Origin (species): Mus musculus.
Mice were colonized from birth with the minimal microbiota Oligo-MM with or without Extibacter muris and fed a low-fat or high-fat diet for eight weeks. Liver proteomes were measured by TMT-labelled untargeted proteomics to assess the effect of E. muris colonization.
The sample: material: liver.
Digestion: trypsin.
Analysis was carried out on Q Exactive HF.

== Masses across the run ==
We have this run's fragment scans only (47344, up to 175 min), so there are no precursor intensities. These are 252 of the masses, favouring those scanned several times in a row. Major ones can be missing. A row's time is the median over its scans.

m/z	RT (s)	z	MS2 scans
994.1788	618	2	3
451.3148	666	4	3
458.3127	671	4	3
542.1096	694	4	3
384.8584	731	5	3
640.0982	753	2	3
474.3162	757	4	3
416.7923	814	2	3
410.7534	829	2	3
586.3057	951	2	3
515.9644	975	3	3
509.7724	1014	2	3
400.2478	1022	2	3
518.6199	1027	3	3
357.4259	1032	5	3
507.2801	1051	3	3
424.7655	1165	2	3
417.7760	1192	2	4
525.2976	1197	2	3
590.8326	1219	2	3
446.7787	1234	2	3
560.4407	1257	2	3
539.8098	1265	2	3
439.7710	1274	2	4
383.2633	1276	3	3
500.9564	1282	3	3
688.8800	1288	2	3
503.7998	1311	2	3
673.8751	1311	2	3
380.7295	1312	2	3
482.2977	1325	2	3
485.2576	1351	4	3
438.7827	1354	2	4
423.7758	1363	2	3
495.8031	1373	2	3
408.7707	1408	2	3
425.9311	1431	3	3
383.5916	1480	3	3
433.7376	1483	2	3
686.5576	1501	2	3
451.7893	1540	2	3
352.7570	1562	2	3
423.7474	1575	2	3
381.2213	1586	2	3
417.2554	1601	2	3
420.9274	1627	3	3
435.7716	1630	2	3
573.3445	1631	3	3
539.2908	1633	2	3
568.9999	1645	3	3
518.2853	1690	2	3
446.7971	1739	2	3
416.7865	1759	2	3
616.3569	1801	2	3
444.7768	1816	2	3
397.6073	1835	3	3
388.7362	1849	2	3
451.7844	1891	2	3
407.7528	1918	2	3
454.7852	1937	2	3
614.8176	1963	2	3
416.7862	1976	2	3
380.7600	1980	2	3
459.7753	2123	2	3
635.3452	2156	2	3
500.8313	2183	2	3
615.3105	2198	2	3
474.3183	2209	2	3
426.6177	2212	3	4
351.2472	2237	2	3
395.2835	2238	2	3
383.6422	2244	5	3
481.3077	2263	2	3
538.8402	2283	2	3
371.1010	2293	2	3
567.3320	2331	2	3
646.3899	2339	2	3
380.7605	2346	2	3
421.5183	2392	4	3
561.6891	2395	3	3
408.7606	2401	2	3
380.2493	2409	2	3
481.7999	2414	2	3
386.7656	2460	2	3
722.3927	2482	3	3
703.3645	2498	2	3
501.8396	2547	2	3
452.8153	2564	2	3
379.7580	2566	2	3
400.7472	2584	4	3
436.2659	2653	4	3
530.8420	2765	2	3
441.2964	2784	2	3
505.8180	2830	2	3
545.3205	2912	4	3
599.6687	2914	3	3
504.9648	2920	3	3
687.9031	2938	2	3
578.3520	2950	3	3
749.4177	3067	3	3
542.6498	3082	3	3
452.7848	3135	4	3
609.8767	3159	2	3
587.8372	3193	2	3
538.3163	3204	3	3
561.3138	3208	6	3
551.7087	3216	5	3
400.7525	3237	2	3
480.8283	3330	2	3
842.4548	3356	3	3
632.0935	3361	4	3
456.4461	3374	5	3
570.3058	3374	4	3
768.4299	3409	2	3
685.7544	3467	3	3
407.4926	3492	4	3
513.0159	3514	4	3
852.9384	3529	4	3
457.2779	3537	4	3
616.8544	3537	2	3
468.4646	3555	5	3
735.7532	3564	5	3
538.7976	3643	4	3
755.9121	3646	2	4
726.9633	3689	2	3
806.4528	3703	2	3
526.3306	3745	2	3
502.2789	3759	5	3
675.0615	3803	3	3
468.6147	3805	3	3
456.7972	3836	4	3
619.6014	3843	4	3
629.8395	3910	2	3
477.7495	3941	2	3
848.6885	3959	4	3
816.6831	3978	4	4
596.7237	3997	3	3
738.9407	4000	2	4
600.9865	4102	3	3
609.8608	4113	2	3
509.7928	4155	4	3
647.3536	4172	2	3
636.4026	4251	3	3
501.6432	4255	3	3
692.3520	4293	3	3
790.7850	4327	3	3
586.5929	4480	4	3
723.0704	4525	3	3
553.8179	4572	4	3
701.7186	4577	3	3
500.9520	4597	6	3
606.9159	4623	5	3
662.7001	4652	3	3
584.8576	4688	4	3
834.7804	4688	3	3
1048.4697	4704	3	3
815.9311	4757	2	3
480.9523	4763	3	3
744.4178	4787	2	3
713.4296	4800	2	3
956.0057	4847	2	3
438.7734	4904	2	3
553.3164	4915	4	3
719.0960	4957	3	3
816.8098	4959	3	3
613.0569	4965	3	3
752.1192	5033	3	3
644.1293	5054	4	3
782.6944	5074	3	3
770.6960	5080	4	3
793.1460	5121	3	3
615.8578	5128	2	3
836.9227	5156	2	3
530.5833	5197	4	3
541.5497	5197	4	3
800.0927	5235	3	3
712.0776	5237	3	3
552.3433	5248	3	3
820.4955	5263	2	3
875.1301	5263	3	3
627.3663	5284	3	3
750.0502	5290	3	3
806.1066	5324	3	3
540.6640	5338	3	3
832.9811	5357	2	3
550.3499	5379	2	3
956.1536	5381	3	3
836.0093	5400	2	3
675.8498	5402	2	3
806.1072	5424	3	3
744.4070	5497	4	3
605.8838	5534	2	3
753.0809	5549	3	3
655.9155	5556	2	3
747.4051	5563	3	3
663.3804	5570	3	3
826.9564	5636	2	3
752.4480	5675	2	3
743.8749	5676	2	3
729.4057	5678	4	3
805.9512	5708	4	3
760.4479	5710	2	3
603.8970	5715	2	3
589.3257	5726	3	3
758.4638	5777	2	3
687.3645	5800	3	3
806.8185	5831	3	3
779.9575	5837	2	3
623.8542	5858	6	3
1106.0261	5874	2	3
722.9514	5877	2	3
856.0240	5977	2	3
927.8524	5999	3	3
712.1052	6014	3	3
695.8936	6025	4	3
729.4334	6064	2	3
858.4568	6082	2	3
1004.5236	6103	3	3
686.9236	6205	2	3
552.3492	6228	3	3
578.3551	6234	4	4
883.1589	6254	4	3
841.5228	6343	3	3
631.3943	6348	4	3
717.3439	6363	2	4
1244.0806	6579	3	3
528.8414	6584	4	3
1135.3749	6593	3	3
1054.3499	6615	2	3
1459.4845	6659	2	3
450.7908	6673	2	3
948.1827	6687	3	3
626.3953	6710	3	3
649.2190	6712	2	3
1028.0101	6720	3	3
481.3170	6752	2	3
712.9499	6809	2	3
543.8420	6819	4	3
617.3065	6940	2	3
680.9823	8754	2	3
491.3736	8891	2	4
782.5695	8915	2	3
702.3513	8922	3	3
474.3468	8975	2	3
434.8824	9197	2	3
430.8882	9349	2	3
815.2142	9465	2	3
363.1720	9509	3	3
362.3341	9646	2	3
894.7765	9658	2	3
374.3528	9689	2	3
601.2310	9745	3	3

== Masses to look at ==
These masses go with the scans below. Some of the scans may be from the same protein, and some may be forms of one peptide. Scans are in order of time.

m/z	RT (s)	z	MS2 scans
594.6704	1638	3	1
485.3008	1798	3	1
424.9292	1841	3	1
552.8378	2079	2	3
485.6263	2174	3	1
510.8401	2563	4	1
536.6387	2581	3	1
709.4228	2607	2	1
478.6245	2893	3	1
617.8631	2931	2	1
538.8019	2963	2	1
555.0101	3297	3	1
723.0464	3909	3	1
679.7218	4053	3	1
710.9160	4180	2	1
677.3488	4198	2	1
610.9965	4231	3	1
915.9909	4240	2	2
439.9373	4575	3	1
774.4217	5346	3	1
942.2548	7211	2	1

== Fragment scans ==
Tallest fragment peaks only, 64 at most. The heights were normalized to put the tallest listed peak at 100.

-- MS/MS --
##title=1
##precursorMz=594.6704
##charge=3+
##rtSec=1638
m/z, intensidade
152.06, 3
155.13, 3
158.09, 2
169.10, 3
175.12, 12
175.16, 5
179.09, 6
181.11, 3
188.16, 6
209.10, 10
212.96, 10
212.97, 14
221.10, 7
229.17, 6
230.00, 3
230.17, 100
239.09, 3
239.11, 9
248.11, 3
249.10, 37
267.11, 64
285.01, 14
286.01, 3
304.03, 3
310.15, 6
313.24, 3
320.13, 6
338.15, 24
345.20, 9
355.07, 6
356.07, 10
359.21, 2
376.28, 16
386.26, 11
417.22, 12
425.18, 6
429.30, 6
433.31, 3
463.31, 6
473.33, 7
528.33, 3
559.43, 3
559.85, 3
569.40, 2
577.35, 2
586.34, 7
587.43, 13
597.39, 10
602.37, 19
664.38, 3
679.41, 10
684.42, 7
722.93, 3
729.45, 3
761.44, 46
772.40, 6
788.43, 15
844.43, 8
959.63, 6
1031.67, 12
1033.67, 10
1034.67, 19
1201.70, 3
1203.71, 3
Candidate: [+42.0106]-SHASPAAK[+229.1629]PSNSK[+229.1629]
Chance of being right: 99%
Peak annotations:
- 376.28: y1
- 463.31: y2
- 577.35: y3
- 664.38: y4
- 761.44: y5
- 559.85: y6 2+
- 679.41: y9 2+
- 722.93: y10 2+
- 267.11: b2
- 338.15: b3
- 425.18: b4
- 249.10: b2-H2O
- 320.13: b3-H2O
- 239.11: a2
- 310.15: a3
- 597.39: int PAAK[+229.1629]
- 230.17: intact tag

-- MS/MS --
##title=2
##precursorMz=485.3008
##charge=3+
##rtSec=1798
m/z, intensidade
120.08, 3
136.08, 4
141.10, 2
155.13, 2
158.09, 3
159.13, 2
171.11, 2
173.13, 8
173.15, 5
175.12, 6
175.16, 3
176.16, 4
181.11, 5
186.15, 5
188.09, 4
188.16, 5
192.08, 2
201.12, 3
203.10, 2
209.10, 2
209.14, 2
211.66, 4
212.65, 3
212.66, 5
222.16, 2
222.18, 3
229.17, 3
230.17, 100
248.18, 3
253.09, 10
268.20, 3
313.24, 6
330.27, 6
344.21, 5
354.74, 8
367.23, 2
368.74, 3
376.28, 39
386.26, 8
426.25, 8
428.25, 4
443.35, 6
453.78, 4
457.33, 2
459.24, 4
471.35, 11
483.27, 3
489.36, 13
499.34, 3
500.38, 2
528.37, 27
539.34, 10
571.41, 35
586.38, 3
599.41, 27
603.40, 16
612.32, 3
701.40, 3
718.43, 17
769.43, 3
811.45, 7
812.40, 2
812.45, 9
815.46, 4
Candidate: K[+229.1629]LGAHDNLK[+229.1629]
Chance of being right: 65%
Could also be: [+229.1629]-KLGAHDNLK[+229.1629] (confidence 30%)
The peaks do not settle the modification site.
Peak annotations (top candidate):
- 376.28: y1
- 489.36: y2
- 603.40: y3
- 718.43: y4
- 428.25: y5 2+
- 471.35: b2
- 528.37: b3
- 599.41: b4
- 368.74: b5 2+
- 426.25: b6 2+
- 483.27: b7 2+
- 586.38: y3-NH3
- 701.40: y4-NH3
- 330.27: a1
- 443.35: a2
- 500.38: a3
- 571.41: a4
- 230.17: intact tag

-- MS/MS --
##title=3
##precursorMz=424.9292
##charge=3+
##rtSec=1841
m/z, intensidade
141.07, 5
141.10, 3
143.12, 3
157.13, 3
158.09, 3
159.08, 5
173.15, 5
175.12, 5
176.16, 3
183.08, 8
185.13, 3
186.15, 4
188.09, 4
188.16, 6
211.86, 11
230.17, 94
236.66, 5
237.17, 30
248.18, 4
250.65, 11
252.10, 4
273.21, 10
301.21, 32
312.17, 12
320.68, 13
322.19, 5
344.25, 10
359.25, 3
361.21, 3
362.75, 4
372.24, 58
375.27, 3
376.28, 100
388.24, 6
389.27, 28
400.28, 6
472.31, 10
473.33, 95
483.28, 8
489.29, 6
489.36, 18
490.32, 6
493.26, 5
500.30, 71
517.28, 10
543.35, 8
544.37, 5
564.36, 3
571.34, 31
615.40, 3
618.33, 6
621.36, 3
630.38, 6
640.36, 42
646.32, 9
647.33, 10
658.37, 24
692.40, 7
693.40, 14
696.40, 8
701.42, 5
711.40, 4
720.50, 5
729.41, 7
Candidate: [+229.1629]-AAQASAAPK[+229.1629]
Chance of being right: 99%
Peak annotations:
- 376.28: y1
- 473.33: y2
- 237.17: y2 2+
- 544.37: y3
- 615.40: y4
- 301.21: b1
- 372.24: b2
- 500.30: b3
- 571.34: b4
- 658.37: b5
- 729.41: b6
- 359.25: y1-NH3
- 483.28: b3-NH3
- 640.36: b5-H2O
- 711.40: b6-H2O
- 273.21: a1
- 344.25: a2
- 472.31: a3
- 543.35: a4
- 630.38: a5
- 701.42: a6
- 141.07: int AS-H2O
- 159.08: int AS
- 230.17: intact tag

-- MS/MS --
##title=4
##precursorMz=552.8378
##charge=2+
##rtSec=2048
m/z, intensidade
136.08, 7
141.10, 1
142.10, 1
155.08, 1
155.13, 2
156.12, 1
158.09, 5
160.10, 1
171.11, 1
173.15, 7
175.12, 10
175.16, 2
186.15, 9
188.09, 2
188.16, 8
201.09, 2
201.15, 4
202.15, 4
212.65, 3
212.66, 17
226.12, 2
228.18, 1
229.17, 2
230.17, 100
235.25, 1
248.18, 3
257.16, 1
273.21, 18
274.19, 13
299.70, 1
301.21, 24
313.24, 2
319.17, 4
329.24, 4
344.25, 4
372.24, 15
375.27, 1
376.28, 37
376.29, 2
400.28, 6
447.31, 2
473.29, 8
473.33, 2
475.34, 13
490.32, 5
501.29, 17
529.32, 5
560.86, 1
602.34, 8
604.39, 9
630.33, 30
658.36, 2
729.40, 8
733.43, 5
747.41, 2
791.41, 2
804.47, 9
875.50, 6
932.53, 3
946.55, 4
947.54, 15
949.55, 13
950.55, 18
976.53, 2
Candidate: [+229.1629]-AATTRTVR
Chance of being right: 50%
Could also be: other (confidence 50%)
Peak annotations:
- 175.12: y1
- 274.19: y2
- 733.43: y6
- 804.47: y7
- 301.21: b1
- 372.24: b2
- 473.29: b3
- 158.09: y1-NH3
- 257.16: y2-NH3
- 273.21: a1
- 344.25: a2
- 230.17: intact tag

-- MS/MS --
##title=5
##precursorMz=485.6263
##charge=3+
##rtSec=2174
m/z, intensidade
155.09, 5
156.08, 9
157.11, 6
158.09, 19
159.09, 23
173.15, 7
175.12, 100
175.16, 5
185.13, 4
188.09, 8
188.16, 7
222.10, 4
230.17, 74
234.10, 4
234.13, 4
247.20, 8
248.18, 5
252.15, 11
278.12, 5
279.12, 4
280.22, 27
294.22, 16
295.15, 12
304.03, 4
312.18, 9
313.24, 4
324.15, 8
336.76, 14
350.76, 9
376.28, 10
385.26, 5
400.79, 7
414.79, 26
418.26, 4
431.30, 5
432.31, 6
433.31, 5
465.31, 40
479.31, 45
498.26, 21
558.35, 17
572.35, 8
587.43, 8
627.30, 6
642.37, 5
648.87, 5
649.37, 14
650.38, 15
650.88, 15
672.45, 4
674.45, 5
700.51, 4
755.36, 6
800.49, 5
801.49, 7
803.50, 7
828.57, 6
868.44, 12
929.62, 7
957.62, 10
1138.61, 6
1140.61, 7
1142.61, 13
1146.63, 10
Candidate: [+229.1629]-K[+229.1629]IQEWHR
Chance of being right: 99%
Peak annotations:
- 175.12: y1
- 312.18: y2
- 498.26: y3
- 627.30: y4
- 755.36: y5
- 868.44: y6
- 587.43: b1
- 294.22: b1 2+
- 700.51: b2
- 350.76: b2 2+
- 828.57: b3
- 414.79: b3 2+
- 957.62: b4
- 479.31: b4 2+
- 572.35: b5 2+
- 157.11: y1-H2O
- 158.09: y1-NH3
- 295.15: y2-NH3
- 929.62: a4
- 324.15: int WH
- 159.09: immonium W
- 230.17: intact tag

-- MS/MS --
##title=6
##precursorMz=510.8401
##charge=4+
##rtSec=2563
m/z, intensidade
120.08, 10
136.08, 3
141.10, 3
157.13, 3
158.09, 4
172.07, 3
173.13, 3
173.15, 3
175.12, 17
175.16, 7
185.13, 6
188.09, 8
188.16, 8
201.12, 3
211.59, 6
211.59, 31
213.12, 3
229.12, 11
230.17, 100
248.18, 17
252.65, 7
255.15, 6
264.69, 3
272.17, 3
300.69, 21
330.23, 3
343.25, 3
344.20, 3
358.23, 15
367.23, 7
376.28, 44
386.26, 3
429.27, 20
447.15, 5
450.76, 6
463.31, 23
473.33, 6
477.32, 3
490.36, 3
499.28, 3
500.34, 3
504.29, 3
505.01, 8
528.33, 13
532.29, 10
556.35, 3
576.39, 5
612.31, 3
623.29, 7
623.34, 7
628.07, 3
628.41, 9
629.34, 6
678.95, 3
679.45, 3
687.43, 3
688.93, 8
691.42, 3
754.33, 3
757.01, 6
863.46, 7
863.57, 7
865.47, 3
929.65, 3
Candidate: [+229.1629]-QAVPEK[+229.1629]PVK[+229.1629]K[+229.1629]
Chance of being right: 95%
Peak annotations:
- 376.28: y1
- 929.65: y4
- 757.01: y7 2+
- 505.01: y7 3+
- 358.23: b1
- 429.27: b2
- 528.33: b3
- 556.35: b6 2+
- 330.23: a1
- 500.34: a3
- 230.17: intact tag

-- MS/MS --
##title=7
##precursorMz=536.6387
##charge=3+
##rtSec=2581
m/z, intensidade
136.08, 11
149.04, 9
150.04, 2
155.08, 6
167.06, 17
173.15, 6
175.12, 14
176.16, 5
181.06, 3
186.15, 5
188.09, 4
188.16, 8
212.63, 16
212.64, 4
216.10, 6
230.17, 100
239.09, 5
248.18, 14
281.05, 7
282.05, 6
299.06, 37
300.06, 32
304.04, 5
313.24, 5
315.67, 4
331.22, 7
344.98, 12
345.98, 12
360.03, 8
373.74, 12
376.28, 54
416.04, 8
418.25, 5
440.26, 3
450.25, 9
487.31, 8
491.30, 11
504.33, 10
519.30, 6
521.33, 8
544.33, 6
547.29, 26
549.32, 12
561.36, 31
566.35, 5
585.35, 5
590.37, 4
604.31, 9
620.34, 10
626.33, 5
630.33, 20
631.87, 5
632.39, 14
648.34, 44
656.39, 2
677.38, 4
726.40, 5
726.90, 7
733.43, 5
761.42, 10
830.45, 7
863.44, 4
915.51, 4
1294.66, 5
Candidate: [+229.1629]-TSETLSQAGQK[+229.1629]
Chance of being right: 99%
Peak annotations:
- 376.28: y1
- 504.33: y2
- 561.36: y3
- 632.39: y4
- 331.22: b1
- 418.25: b2
- 547.29: b3
- 648.34: b4
- 761.42: b5
- 487.31: y2-NH3
- 544.33: y3-NH3
- 630.33: b4-H2O
- 830.45: b6-H2O
- 519.30: a3
- 620.34: a4
- 733.43: a5
- 230.17: intact tag

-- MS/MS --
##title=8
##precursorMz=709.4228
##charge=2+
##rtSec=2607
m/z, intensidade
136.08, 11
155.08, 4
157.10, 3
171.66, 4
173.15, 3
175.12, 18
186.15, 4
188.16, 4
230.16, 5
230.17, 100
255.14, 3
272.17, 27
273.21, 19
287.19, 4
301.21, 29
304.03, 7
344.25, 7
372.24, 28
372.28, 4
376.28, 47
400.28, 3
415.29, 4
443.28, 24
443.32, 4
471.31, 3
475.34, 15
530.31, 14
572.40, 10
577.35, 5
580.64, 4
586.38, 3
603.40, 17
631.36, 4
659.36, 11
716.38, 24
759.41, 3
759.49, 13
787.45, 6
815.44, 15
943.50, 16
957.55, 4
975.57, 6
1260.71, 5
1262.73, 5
Candidate: [+229.1629]-AAASEGVQVK[+229.1629]
Chance of being right: 99%
Peak annotations:
- 376.28: y1
- 475.34: y2
- 603.40: y3
- 759.49: y5
- 975.57: y7
- 301.21: b1
- 372.24: b2
- 443.28: b3
- 530.31: b4
- 659.36: b5
- 716.38: b6
- 815.44: b7
- 943.50: b8
- 586.38: y3-NH3
- 957.55: y7-H2O
- 273.21: a1
- 344.25: a2
- 415.29: a3
- 631.36: a5
- 787.45: a7
- 157.10: int GV
- 230.17: intact tag

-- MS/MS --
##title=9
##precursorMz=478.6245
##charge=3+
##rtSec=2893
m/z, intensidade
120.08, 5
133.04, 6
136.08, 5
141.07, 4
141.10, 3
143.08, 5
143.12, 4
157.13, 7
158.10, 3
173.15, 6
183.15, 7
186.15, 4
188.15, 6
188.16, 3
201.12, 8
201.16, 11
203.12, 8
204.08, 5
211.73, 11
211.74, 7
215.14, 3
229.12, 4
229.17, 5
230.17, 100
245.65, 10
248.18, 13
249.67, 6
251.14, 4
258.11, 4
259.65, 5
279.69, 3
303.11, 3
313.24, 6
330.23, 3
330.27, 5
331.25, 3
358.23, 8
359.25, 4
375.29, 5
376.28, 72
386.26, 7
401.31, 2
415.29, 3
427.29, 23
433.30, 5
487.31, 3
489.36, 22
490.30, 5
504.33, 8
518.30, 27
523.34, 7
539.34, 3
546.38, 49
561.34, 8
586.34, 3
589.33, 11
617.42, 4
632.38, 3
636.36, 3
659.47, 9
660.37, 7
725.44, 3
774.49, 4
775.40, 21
Candidate: K[+229.1629]C[+57.0215]AADLGLK[+229.1629]
Chance of being right: 90%
Could also be: [+229.1629]-KC[+57.0215]AADLGLK[+229.1629] (confidence 5%)
The peaks do not settle the modification site.
Peak annotations (top candidate):
- 376.28: y1
- 489.36: y2
- 546.38: y3
- 659.47: y4
- 330.23: y4 2+
- 774.49: y5
- 518.30: b2
- 259.65: b2 2+
- 589.33: b3
- 660.37: b4
- 775.40: b5
- 359.25: y1-NH3
- 251.14: b2-NH3 2+
- 330.27: a1
- 490.30: a2
- 561.34: a3
- 632.38: a4
- 143.08: int AA
- 201.12: int DL-CO
- 229.12: int DL
- 258.11: int AAD
- 303.11: int C[+57.0215]AA
- 133.04: immonium C(cam)
- 230.17: intact tag

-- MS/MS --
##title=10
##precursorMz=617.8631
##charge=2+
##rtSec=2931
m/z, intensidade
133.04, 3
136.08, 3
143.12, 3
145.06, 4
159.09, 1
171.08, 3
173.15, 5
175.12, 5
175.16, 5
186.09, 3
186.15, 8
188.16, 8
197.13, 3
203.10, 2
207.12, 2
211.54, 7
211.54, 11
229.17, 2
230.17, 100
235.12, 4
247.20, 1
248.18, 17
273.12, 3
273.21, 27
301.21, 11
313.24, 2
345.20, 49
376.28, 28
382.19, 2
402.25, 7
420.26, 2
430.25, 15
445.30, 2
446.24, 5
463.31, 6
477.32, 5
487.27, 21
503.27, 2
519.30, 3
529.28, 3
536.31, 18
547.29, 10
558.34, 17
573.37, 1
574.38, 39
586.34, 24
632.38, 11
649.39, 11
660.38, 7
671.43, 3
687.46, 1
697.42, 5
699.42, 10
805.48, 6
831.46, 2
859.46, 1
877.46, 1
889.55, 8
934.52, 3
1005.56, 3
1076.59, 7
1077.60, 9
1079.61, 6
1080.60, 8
Candidate: [+229.1629]-AEGVIC[+57.0215]K[+229.1629]
Chance of being right: 99%
Peak annotations:
- 376.28: y1
- 536.31: y2
- 649.39: y3
- 805.48: y5
- 934.52: y6
- 301.21: b1
- 430.25: b2
- 487.27: b3
- 586.34: b4
- 699.42: b5
- 859.46: b6
- 273.21: a1
- 402.25: a2
- 558.34: a4
- 671.43: a5
- 831.46: a6
- 133.04: immonium C(cam)
- 230.17: intact tag

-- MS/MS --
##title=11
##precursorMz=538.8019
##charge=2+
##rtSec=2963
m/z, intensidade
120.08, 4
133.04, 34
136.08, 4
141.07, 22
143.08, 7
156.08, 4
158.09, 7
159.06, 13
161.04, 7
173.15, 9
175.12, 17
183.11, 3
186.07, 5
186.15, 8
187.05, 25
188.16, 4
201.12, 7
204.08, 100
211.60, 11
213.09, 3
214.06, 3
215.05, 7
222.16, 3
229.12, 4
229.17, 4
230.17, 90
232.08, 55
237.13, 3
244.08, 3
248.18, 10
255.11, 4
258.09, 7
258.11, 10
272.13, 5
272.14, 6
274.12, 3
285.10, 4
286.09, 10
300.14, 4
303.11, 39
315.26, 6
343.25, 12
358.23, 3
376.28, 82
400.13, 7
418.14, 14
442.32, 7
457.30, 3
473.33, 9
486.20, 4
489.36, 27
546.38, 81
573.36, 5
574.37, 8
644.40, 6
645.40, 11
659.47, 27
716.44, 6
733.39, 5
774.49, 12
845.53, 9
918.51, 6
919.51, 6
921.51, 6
Compared with scan 9, this peptide measures about 357.26 Da lighter. The peaks in common include that scan's y1, y2, y3, y4 and y5. Moved by the same mass: that scan's b3 to 232.08 (b2 here), b4 to 303.11 (b3 here), b5 to 418.14 (b4 here).
Candidate: C[+57.0215]AADLGLK[+229.1629]
Chance of being right: 99%
Peak annotations:
- 376.28: y1
- 489.36: y2
- 546.38: y3
- 659.47: y4
- 774.49: y5
- 845.53: y6
- 232.08: b2
- 303.11: b3
- 418.14: b4
- 214.06: b2-H2O
- 285.10: b3-H2O
- 400.13: b4-H2O
- 133.04: a1
- 204.08: a2
- 143.08: int AA
- 201.12: int DL-CO
- 229.12: int DL
- 258.11: int AAD
- 230.17: intact tag

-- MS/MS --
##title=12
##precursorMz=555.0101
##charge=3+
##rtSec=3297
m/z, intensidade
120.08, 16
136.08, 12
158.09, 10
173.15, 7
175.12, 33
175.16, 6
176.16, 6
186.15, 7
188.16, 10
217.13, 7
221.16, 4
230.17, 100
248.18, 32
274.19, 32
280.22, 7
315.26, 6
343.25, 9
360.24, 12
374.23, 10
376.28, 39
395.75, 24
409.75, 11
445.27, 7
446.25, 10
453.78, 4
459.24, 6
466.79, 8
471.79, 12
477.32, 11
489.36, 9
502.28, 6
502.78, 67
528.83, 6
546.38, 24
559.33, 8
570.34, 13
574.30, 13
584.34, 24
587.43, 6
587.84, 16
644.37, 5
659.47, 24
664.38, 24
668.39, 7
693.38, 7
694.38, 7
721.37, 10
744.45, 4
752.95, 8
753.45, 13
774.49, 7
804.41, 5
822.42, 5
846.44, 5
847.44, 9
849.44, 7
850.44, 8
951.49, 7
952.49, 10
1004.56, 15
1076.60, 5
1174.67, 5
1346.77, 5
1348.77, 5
Against scan 9, this peptide measures about 229.16 Da heavier. Shared peaks include scan 9's y1, y2, y3, y4 and y5. Shifted by that mass, divided by the ion's charge: scan 9's b2 2+ to 374.23, b5 to 1004.56.
Candidate: [+229.1629]-K[+229.1629]C[+57.0215]AADLGLK[+229.1629]
Chance of being right: 99%
Peak annotations:
- 376.28: y1
- 489.36: y2
- 546.38: y3
- 659.47: y4
- 774.49: y5
- 1076.60: y8
- 587.43: b1
- 374.23: b2 2+
- 409.75: b3 2+
- 445.27: b4 2+
- 1004.56: b5
- 502.78: b5 2+
- 559.33: b6 2+
- 1174.67: b7
- 587.84: b7 2+
- 644.37: b8 2+
- 230.17: intact tag

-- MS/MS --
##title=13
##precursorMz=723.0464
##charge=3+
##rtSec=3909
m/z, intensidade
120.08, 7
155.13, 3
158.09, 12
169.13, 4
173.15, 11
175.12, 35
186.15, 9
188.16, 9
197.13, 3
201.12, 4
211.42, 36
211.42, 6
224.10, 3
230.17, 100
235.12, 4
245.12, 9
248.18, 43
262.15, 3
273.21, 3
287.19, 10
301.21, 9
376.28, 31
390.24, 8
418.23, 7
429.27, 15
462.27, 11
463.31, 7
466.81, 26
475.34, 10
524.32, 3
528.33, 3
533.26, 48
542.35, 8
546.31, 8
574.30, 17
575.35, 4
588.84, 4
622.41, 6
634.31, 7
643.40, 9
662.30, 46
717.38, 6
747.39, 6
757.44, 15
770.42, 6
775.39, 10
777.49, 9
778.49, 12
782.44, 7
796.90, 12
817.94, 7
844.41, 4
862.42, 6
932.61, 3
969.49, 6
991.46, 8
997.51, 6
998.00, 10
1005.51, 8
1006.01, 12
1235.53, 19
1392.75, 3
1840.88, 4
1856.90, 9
Candidate: [+229.1629]-GMDELSEEDK[+229.1629]LTVSR
Chance of being right: 99%
Peak annotations:
- 175.12: y1
- 262.15: y2
- 462.27: y4
- 575.35: y5
- 932.61: y6
- 466.81: y6 2+
- 524.32: y7 2+
- 588.84: y8 2+
- 1392.75: y10
- 817.94: y12 2+
- 287.19: b1
- 418.23: b2
- 533.26: b3
- 662.30: b4
- 775.39: b5
- 862.42: b6
- 991.46: b7
- 1235.53: b9
- 796.90: b10 2+
- 158.09: y1-NH3
- 245.12: y2-NH3
- 844.41: b6-H2O
- 390.24: a2
- 634.31: a4
- 747.39: a5
- 717.38: p-NH3 3+
- 230.17: intact tag

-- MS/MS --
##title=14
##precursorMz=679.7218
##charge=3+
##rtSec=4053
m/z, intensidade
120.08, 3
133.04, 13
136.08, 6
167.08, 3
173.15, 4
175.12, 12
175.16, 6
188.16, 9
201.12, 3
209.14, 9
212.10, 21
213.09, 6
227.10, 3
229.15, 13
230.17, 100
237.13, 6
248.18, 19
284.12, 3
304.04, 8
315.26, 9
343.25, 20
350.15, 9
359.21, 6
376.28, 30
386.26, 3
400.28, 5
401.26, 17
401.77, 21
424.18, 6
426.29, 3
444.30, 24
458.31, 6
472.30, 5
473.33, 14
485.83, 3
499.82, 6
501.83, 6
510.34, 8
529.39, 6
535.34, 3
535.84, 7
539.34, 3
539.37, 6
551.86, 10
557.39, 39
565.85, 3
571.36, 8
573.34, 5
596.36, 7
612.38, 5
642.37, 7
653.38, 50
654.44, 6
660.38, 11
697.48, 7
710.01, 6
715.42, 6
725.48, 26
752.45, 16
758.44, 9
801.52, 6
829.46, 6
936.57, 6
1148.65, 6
Candidate: [+229.1629]-ITLPAPNPDHVGGYK[+229.1629]
Chance of being right: 99%
Peak annotations:
- 376.28: y1
- 539.34: y2
- 596.36: y3
- 653.38: y4
- 752.45: y5
- 343.25: b1
- 444.30: b2
- 557.39: b3
- 654.44: b4
- 725.48: b5
- 936.57: b7
- 1148.65: b9
- 426.29: b2-H2O
- 539.37: b3-H2O
- 315.26: a1
- 529.39: a3
- 697.48: a5
- 350.15: int PDH
- 424.18: int PNPD
- 136.08: immonium Y
- 230.17: intact tag

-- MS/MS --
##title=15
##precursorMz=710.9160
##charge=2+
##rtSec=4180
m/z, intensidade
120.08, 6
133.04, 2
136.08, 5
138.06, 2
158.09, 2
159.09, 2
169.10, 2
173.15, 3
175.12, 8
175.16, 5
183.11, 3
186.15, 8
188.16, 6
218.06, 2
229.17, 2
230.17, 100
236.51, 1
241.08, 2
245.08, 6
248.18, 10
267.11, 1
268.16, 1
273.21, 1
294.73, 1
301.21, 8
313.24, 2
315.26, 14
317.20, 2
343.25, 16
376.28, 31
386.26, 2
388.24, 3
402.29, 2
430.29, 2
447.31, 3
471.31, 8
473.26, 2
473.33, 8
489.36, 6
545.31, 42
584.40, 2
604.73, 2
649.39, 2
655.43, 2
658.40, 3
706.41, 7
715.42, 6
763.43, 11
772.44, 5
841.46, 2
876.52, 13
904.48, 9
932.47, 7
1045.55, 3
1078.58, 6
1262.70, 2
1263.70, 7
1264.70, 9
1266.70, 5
Candidate: [+229.1629]-LSDLGGC[+57.0215]IK[+229.1629]
Chance of being right: 99%
Peak annotations:
- 376.28: y1
- 489.36: y2
- 649.39: y3
- 706.41: y4
- 763.43: y5
- 876.52: y6
- 1078.58: y8
- 343.25: b1
- 430.29: b2
- 545.31: b3
- 658.40: b4
- 715.42: b5
- 772.44: b6
- 932.47: b7
- 1045.55: b8
- 315.26: a1
- 402.29: a2
- 904.48: a7
- 218.06: int GC[+57.0215]
- 133.04: immonium C(cam)
- 230.17: intact tag

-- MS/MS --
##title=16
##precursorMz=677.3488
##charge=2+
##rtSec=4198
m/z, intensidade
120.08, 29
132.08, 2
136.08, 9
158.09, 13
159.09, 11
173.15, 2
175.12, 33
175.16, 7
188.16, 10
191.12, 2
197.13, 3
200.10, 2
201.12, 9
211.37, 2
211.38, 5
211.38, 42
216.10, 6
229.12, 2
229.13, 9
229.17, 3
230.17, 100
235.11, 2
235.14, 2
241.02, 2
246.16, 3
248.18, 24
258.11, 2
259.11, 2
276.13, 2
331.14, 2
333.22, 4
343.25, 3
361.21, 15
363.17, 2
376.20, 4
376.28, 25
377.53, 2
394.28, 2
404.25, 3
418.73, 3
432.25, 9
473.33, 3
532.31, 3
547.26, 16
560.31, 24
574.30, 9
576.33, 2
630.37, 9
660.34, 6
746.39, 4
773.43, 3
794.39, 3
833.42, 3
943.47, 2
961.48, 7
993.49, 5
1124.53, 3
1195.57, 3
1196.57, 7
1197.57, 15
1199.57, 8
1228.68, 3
Candidate: [+229.1629]-MAQWSQFAR
Chance of being right: 99%
Peak annotations:
- 175.12: y1
- 246.16: y2
- 794.39: y6
- 993.49: y8
- 361.21: b1
- 432.25: b2
- 560.31: b3
- 746.39: b4
- 833.42: b5
- 961.48: b6
- 158.09: y1-NH3
- 229.13: y2-NH3
- 376.20: y3-NH3
- 943.47: b6-H2O
- 333.22: a1
- 404.25: a2
- 532.31: a3
- 363.17: int SQF
- 120.08: immonium F
- 159.09: immonium W
- 230.17: intact tag

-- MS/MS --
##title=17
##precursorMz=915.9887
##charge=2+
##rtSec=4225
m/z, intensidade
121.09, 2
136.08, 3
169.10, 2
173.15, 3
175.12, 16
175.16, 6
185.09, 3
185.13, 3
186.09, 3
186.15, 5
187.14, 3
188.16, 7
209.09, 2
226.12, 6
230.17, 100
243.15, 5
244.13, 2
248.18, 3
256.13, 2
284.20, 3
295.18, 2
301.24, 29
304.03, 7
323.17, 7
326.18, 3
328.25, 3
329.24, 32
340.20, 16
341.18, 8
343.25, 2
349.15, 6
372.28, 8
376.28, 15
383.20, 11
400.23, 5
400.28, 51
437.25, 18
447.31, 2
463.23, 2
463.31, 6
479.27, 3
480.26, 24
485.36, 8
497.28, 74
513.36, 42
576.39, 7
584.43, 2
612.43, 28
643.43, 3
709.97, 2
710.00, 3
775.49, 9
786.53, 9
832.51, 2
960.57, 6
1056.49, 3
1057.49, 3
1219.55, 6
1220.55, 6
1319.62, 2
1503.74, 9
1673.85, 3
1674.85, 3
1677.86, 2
Candidate: [+229.1629]-VALVYGQMNEPPGAR
Chance of being right: 99%
Peak annotations:
- 175.12: y1
- 400.23: y4
- 497.28: y5
- 1056.49: y10
- 1219.55: y11
- 329.24: b1
- 400.28: b2
- 513.36: b3
- 612.43: b4
- 775.49: b5
- 832.51: b6
- 960.57: b7
- 383.20: y4-NH3
- 480.26: y5-NH3
- 301.24: a1
- 372.28: a2
- 485.36: a3
- 584.43: a4
- 185.13: int AL
- 186.09: int GQ
- 226.12: int PGA
- 284.20: int ALV
- 323.17: int PPGA
- 349.15: int YGQ
- 136.08: immonium Y
- 230.17: intact tag
- 1057.49: y10 isotope
- 1220.55: y11 isotope

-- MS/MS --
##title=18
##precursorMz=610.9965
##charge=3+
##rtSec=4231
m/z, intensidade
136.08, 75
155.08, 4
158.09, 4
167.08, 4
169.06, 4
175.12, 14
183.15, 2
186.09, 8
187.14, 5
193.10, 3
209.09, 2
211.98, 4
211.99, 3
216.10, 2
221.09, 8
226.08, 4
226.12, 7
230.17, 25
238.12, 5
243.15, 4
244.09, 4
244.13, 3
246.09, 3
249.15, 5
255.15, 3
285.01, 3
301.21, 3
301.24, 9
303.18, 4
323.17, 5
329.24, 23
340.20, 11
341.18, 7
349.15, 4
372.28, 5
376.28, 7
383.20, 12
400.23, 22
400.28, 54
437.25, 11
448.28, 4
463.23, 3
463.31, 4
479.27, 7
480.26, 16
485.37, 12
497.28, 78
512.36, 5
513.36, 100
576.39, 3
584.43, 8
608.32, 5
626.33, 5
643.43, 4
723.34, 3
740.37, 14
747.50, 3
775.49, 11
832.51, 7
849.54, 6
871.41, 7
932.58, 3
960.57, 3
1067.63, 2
The same neutral mass as scan 17, in a different charge state and at about the same time. The peaks in common include scan 17's b2, b3, b5, b6, b7, y1, y4 and y5.
Candidate: [+229.1629]-VALVYGQMNEPPGAR
Chance of being right: 99%
Peak annotations:
- 175.12: y1
- 303.18: y3
- 400.23: y4
- 497.28: y5
- 249.15: y5 2+
- 626.33: y6
- 740.37: y7
- 871.41: y8
- 329.24: b1
- 400.28: b2
- 513.36: b3
- 775.49: b5
- 832.51: b6
- 960.57: b7
- 158.09: y1-NH3
- 383.20: y4-NH3
- 480.26: y5-NH3
- 608.32: y6-H2O
- 723.34: y7-NH3
- 301.24: a1
- 372.28: a2
- 485.37: a3
- 747.50: a5
- 932.58: a7
- 155.08: int PG
- 186.09: int GQ
- 193.10: int YG-CO
- 216.10: int NE-CO
- 221.09: int YG
- 226.08: int NE-H2O
- 226.12: int PGA
- 244.09: int NE
- 246.09: int MN
- 323.17: int PPGA
- 349.15: int YGQ
- 136.08: immonium Y
- 230.17: intact tag

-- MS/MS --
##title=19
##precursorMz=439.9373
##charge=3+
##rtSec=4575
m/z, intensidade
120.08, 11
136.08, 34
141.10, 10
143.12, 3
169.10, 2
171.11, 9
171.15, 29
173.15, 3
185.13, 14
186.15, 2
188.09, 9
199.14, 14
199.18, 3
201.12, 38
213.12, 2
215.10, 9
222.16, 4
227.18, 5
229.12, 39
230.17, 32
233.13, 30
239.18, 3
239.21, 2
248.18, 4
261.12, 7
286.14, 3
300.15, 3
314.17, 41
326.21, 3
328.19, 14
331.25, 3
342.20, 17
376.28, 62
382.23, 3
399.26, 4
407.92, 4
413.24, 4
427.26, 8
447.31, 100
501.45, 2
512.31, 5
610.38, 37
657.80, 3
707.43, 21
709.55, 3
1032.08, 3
Candidate: VVDLLAPYAK[+229.1629]
Chance of being right: 99%
Peak annotations:
- 376.28: y1
- 447.31: y2
- 610.38: y3
- 707.43: y4
- 199.14: b2
- 314.17: b3
- 427.26: b4
- 171.15: a2
- 399.26: a4
- 141.10: int AP-CO
- 169.10: int AP
- 185.13: int LA
- 199.18: int LL-CO
- 201.12: int DL-CO
- 215.10: int VD
- 227.18: int LL
- 229.12: int DL
- 233.13: int PY-CO
- 261.12: int PY
- 328.19: int VDL
- 342.20: int DLL
- 413.24: int DLLA
- 136.08: immonium Y
- 230.17: intact tag

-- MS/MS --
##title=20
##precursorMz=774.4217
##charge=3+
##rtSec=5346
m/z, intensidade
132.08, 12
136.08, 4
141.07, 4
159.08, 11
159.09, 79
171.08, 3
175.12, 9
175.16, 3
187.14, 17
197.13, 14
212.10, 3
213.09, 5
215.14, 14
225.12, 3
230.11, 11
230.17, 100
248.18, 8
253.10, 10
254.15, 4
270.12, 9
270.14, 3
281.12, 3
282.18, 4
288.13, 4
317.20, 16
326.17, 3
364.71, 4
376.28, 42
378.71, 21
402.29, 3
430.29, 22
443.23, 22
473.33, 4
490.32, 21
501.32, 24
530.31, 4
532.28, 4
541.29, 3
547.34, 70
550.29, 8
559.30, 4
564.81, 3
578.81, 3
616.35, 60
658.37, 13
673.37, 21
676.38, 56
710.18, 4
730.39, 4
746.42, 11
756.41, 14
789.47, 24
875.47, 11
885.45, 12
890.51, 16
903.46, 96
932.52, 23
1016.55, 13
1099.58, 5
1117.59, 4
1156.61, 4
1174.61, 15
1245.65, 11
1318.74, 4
Candidate: [+229.1629]-SLADGTELTGAWTIEGNK[+229.1629]
Chance of being right: 99%
Peak annotations:
- 376.28: y1
- 490.32: y2
- 547.34: y3
- 676.38: y4
- 789.47: y5
- 890.51: y6
- 317.20: b1
- 430.29: b2
- 501.32: b3
- 616.35: b4
- 673.37: b5
- 903.46: b7
- 1016.55: b8
- 1117.59: b9
- 1174.61: b10
- 1245.65: b11
- 530.31: y3-NH3
- 658.37: y4-H2O
- 756.41: b6-H2O
- 885.45: b7-H2O
- 1099.58: b9-H2O
- 1156.61: b10-H2O
- 402.29: a2
- 473.33: a3
- 875.47: a7
- 141.07: int GT-H2O
- 159.08: int GT
- 187.14: int LT-CO
- 197.13: int LT-H2O
- 212.10: int TGA-H2O
- 215.14: int LT
- 230.11: int TGA
- 270.12: int WT-H2O
- 288.13: int WT
- 159.09: immonium W
- 230.17: intact tag

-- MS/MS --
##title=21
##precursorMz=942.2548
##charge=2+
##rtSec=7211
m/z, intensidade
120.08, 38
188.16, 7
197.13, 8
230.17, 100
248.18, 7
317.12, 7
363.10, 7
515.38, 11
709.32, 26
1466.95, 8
Candidate: no confident match

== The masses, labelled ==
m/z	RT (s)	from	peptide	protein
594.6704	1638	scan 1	[+42.0106]-SHASPAAK[+229.1629]PSNSK[+229.1629]	Ppid
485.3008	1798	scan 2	K[+229.1629]LGAHDNLK[+229.1629] (site uncertain)	Fabp2
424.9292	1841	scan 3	[+229.1629]-AAQASAAPK[+229.1629]	Atp5f1b
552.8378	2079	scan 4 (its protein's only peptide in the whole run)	[+229.1629]-AATTRTVR (only a guess)	Cdc42bpb, if the peptide is right (rests on one peptide)
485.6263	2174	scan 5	[+229.1629]-K[+229.1629]IQEWHR	Ces3a (or a close relative)
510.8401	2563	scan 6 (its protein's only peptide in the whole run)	[+229.1629]-QAVPEK[+229.1629]PVK[+229.1629]K[+229.1629]	Sub1 (rests on one peptide)
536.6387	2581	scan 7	[+229.1629]-TSETLSQAGQK[+229.1629]	Tpd52
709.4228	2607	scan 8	[+229.1629]-AAASEGVQVK[+229.1629]	Mecp2
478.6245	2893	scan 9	K[+229.1629]C[+57.0215]AADLGLK[+229.1629] (site uncertain)	Hint1
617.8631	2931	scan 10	[+229.1629]-AEGVIC[+57.0215]K[+229.1629]	Rbp1
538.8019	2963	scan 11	C[+57.0215]AADLGLK[+229.1629]	Hint1
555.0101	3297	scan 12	[+229.1629]-K[+229.1629]C[+57.0215]AADLGLK[+229.1629]	Hint1
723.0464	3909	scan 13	[+229.1629]-GMDELSEEDK[+229.1629]LTVSR	Atp5f1b
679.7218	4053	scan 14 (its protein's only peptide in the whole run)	[+229.1629]-ITLPAPNPDHVGGYK[+229.1629]	Slc25a13 (rests on one peptide)
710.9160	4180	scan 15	[+229.1629]-LSDLGGC[+57.0215]IK[+229.1629]	Aldh1a1
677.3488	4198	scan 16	[+229.1629]-MAQWSQFAR	Ces3a (or a close relative)
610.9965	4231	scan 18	[+229.1629]-VALVYGQMNEPPGAR	Atp5f1b
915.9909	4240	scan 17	[+229.1629]-VALVYGQMNEPPGAR	Atp5f1b
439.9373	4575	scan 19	VVDLLAPYAK[+229.1629]	Atp5f1b
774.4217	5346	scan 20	[+229.1629]-SLADGTELTGAWTIEGNK[+229.1629]	Fabp2
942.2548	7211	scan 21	not assigned	-

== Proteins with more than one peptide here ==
- Scans 2 and 20: 2 peptides of Fatty acid-binding protein, intestinal (Fabp2, P55050). These scans cover residues 30-38 and 72-89 of its 132 residues.
- Scans 3, 13, 17, 18 and 19: 4 peptides of ATP synthase F(1) complex catalytic subunit beta, mitochondrial (Atp5f1b, P56480). These scans cover residues 47-55, 189-198, 265-279 and 442-456 of its 529 residues.
- Scans 5 and 16: 2 peptides of Carboxylesterase 3A (Ces3a, Q63880). These scans cover residues 497-505 and 554-560 of its 571 residues. Each could also come from a close relative.
- Scans 9, 11 and 12: 2 peptides of Adenosine 5'-monophosphoramidase HINT1 (Hint1, P70349). These scans cover residues 83-91 of its 126 residues.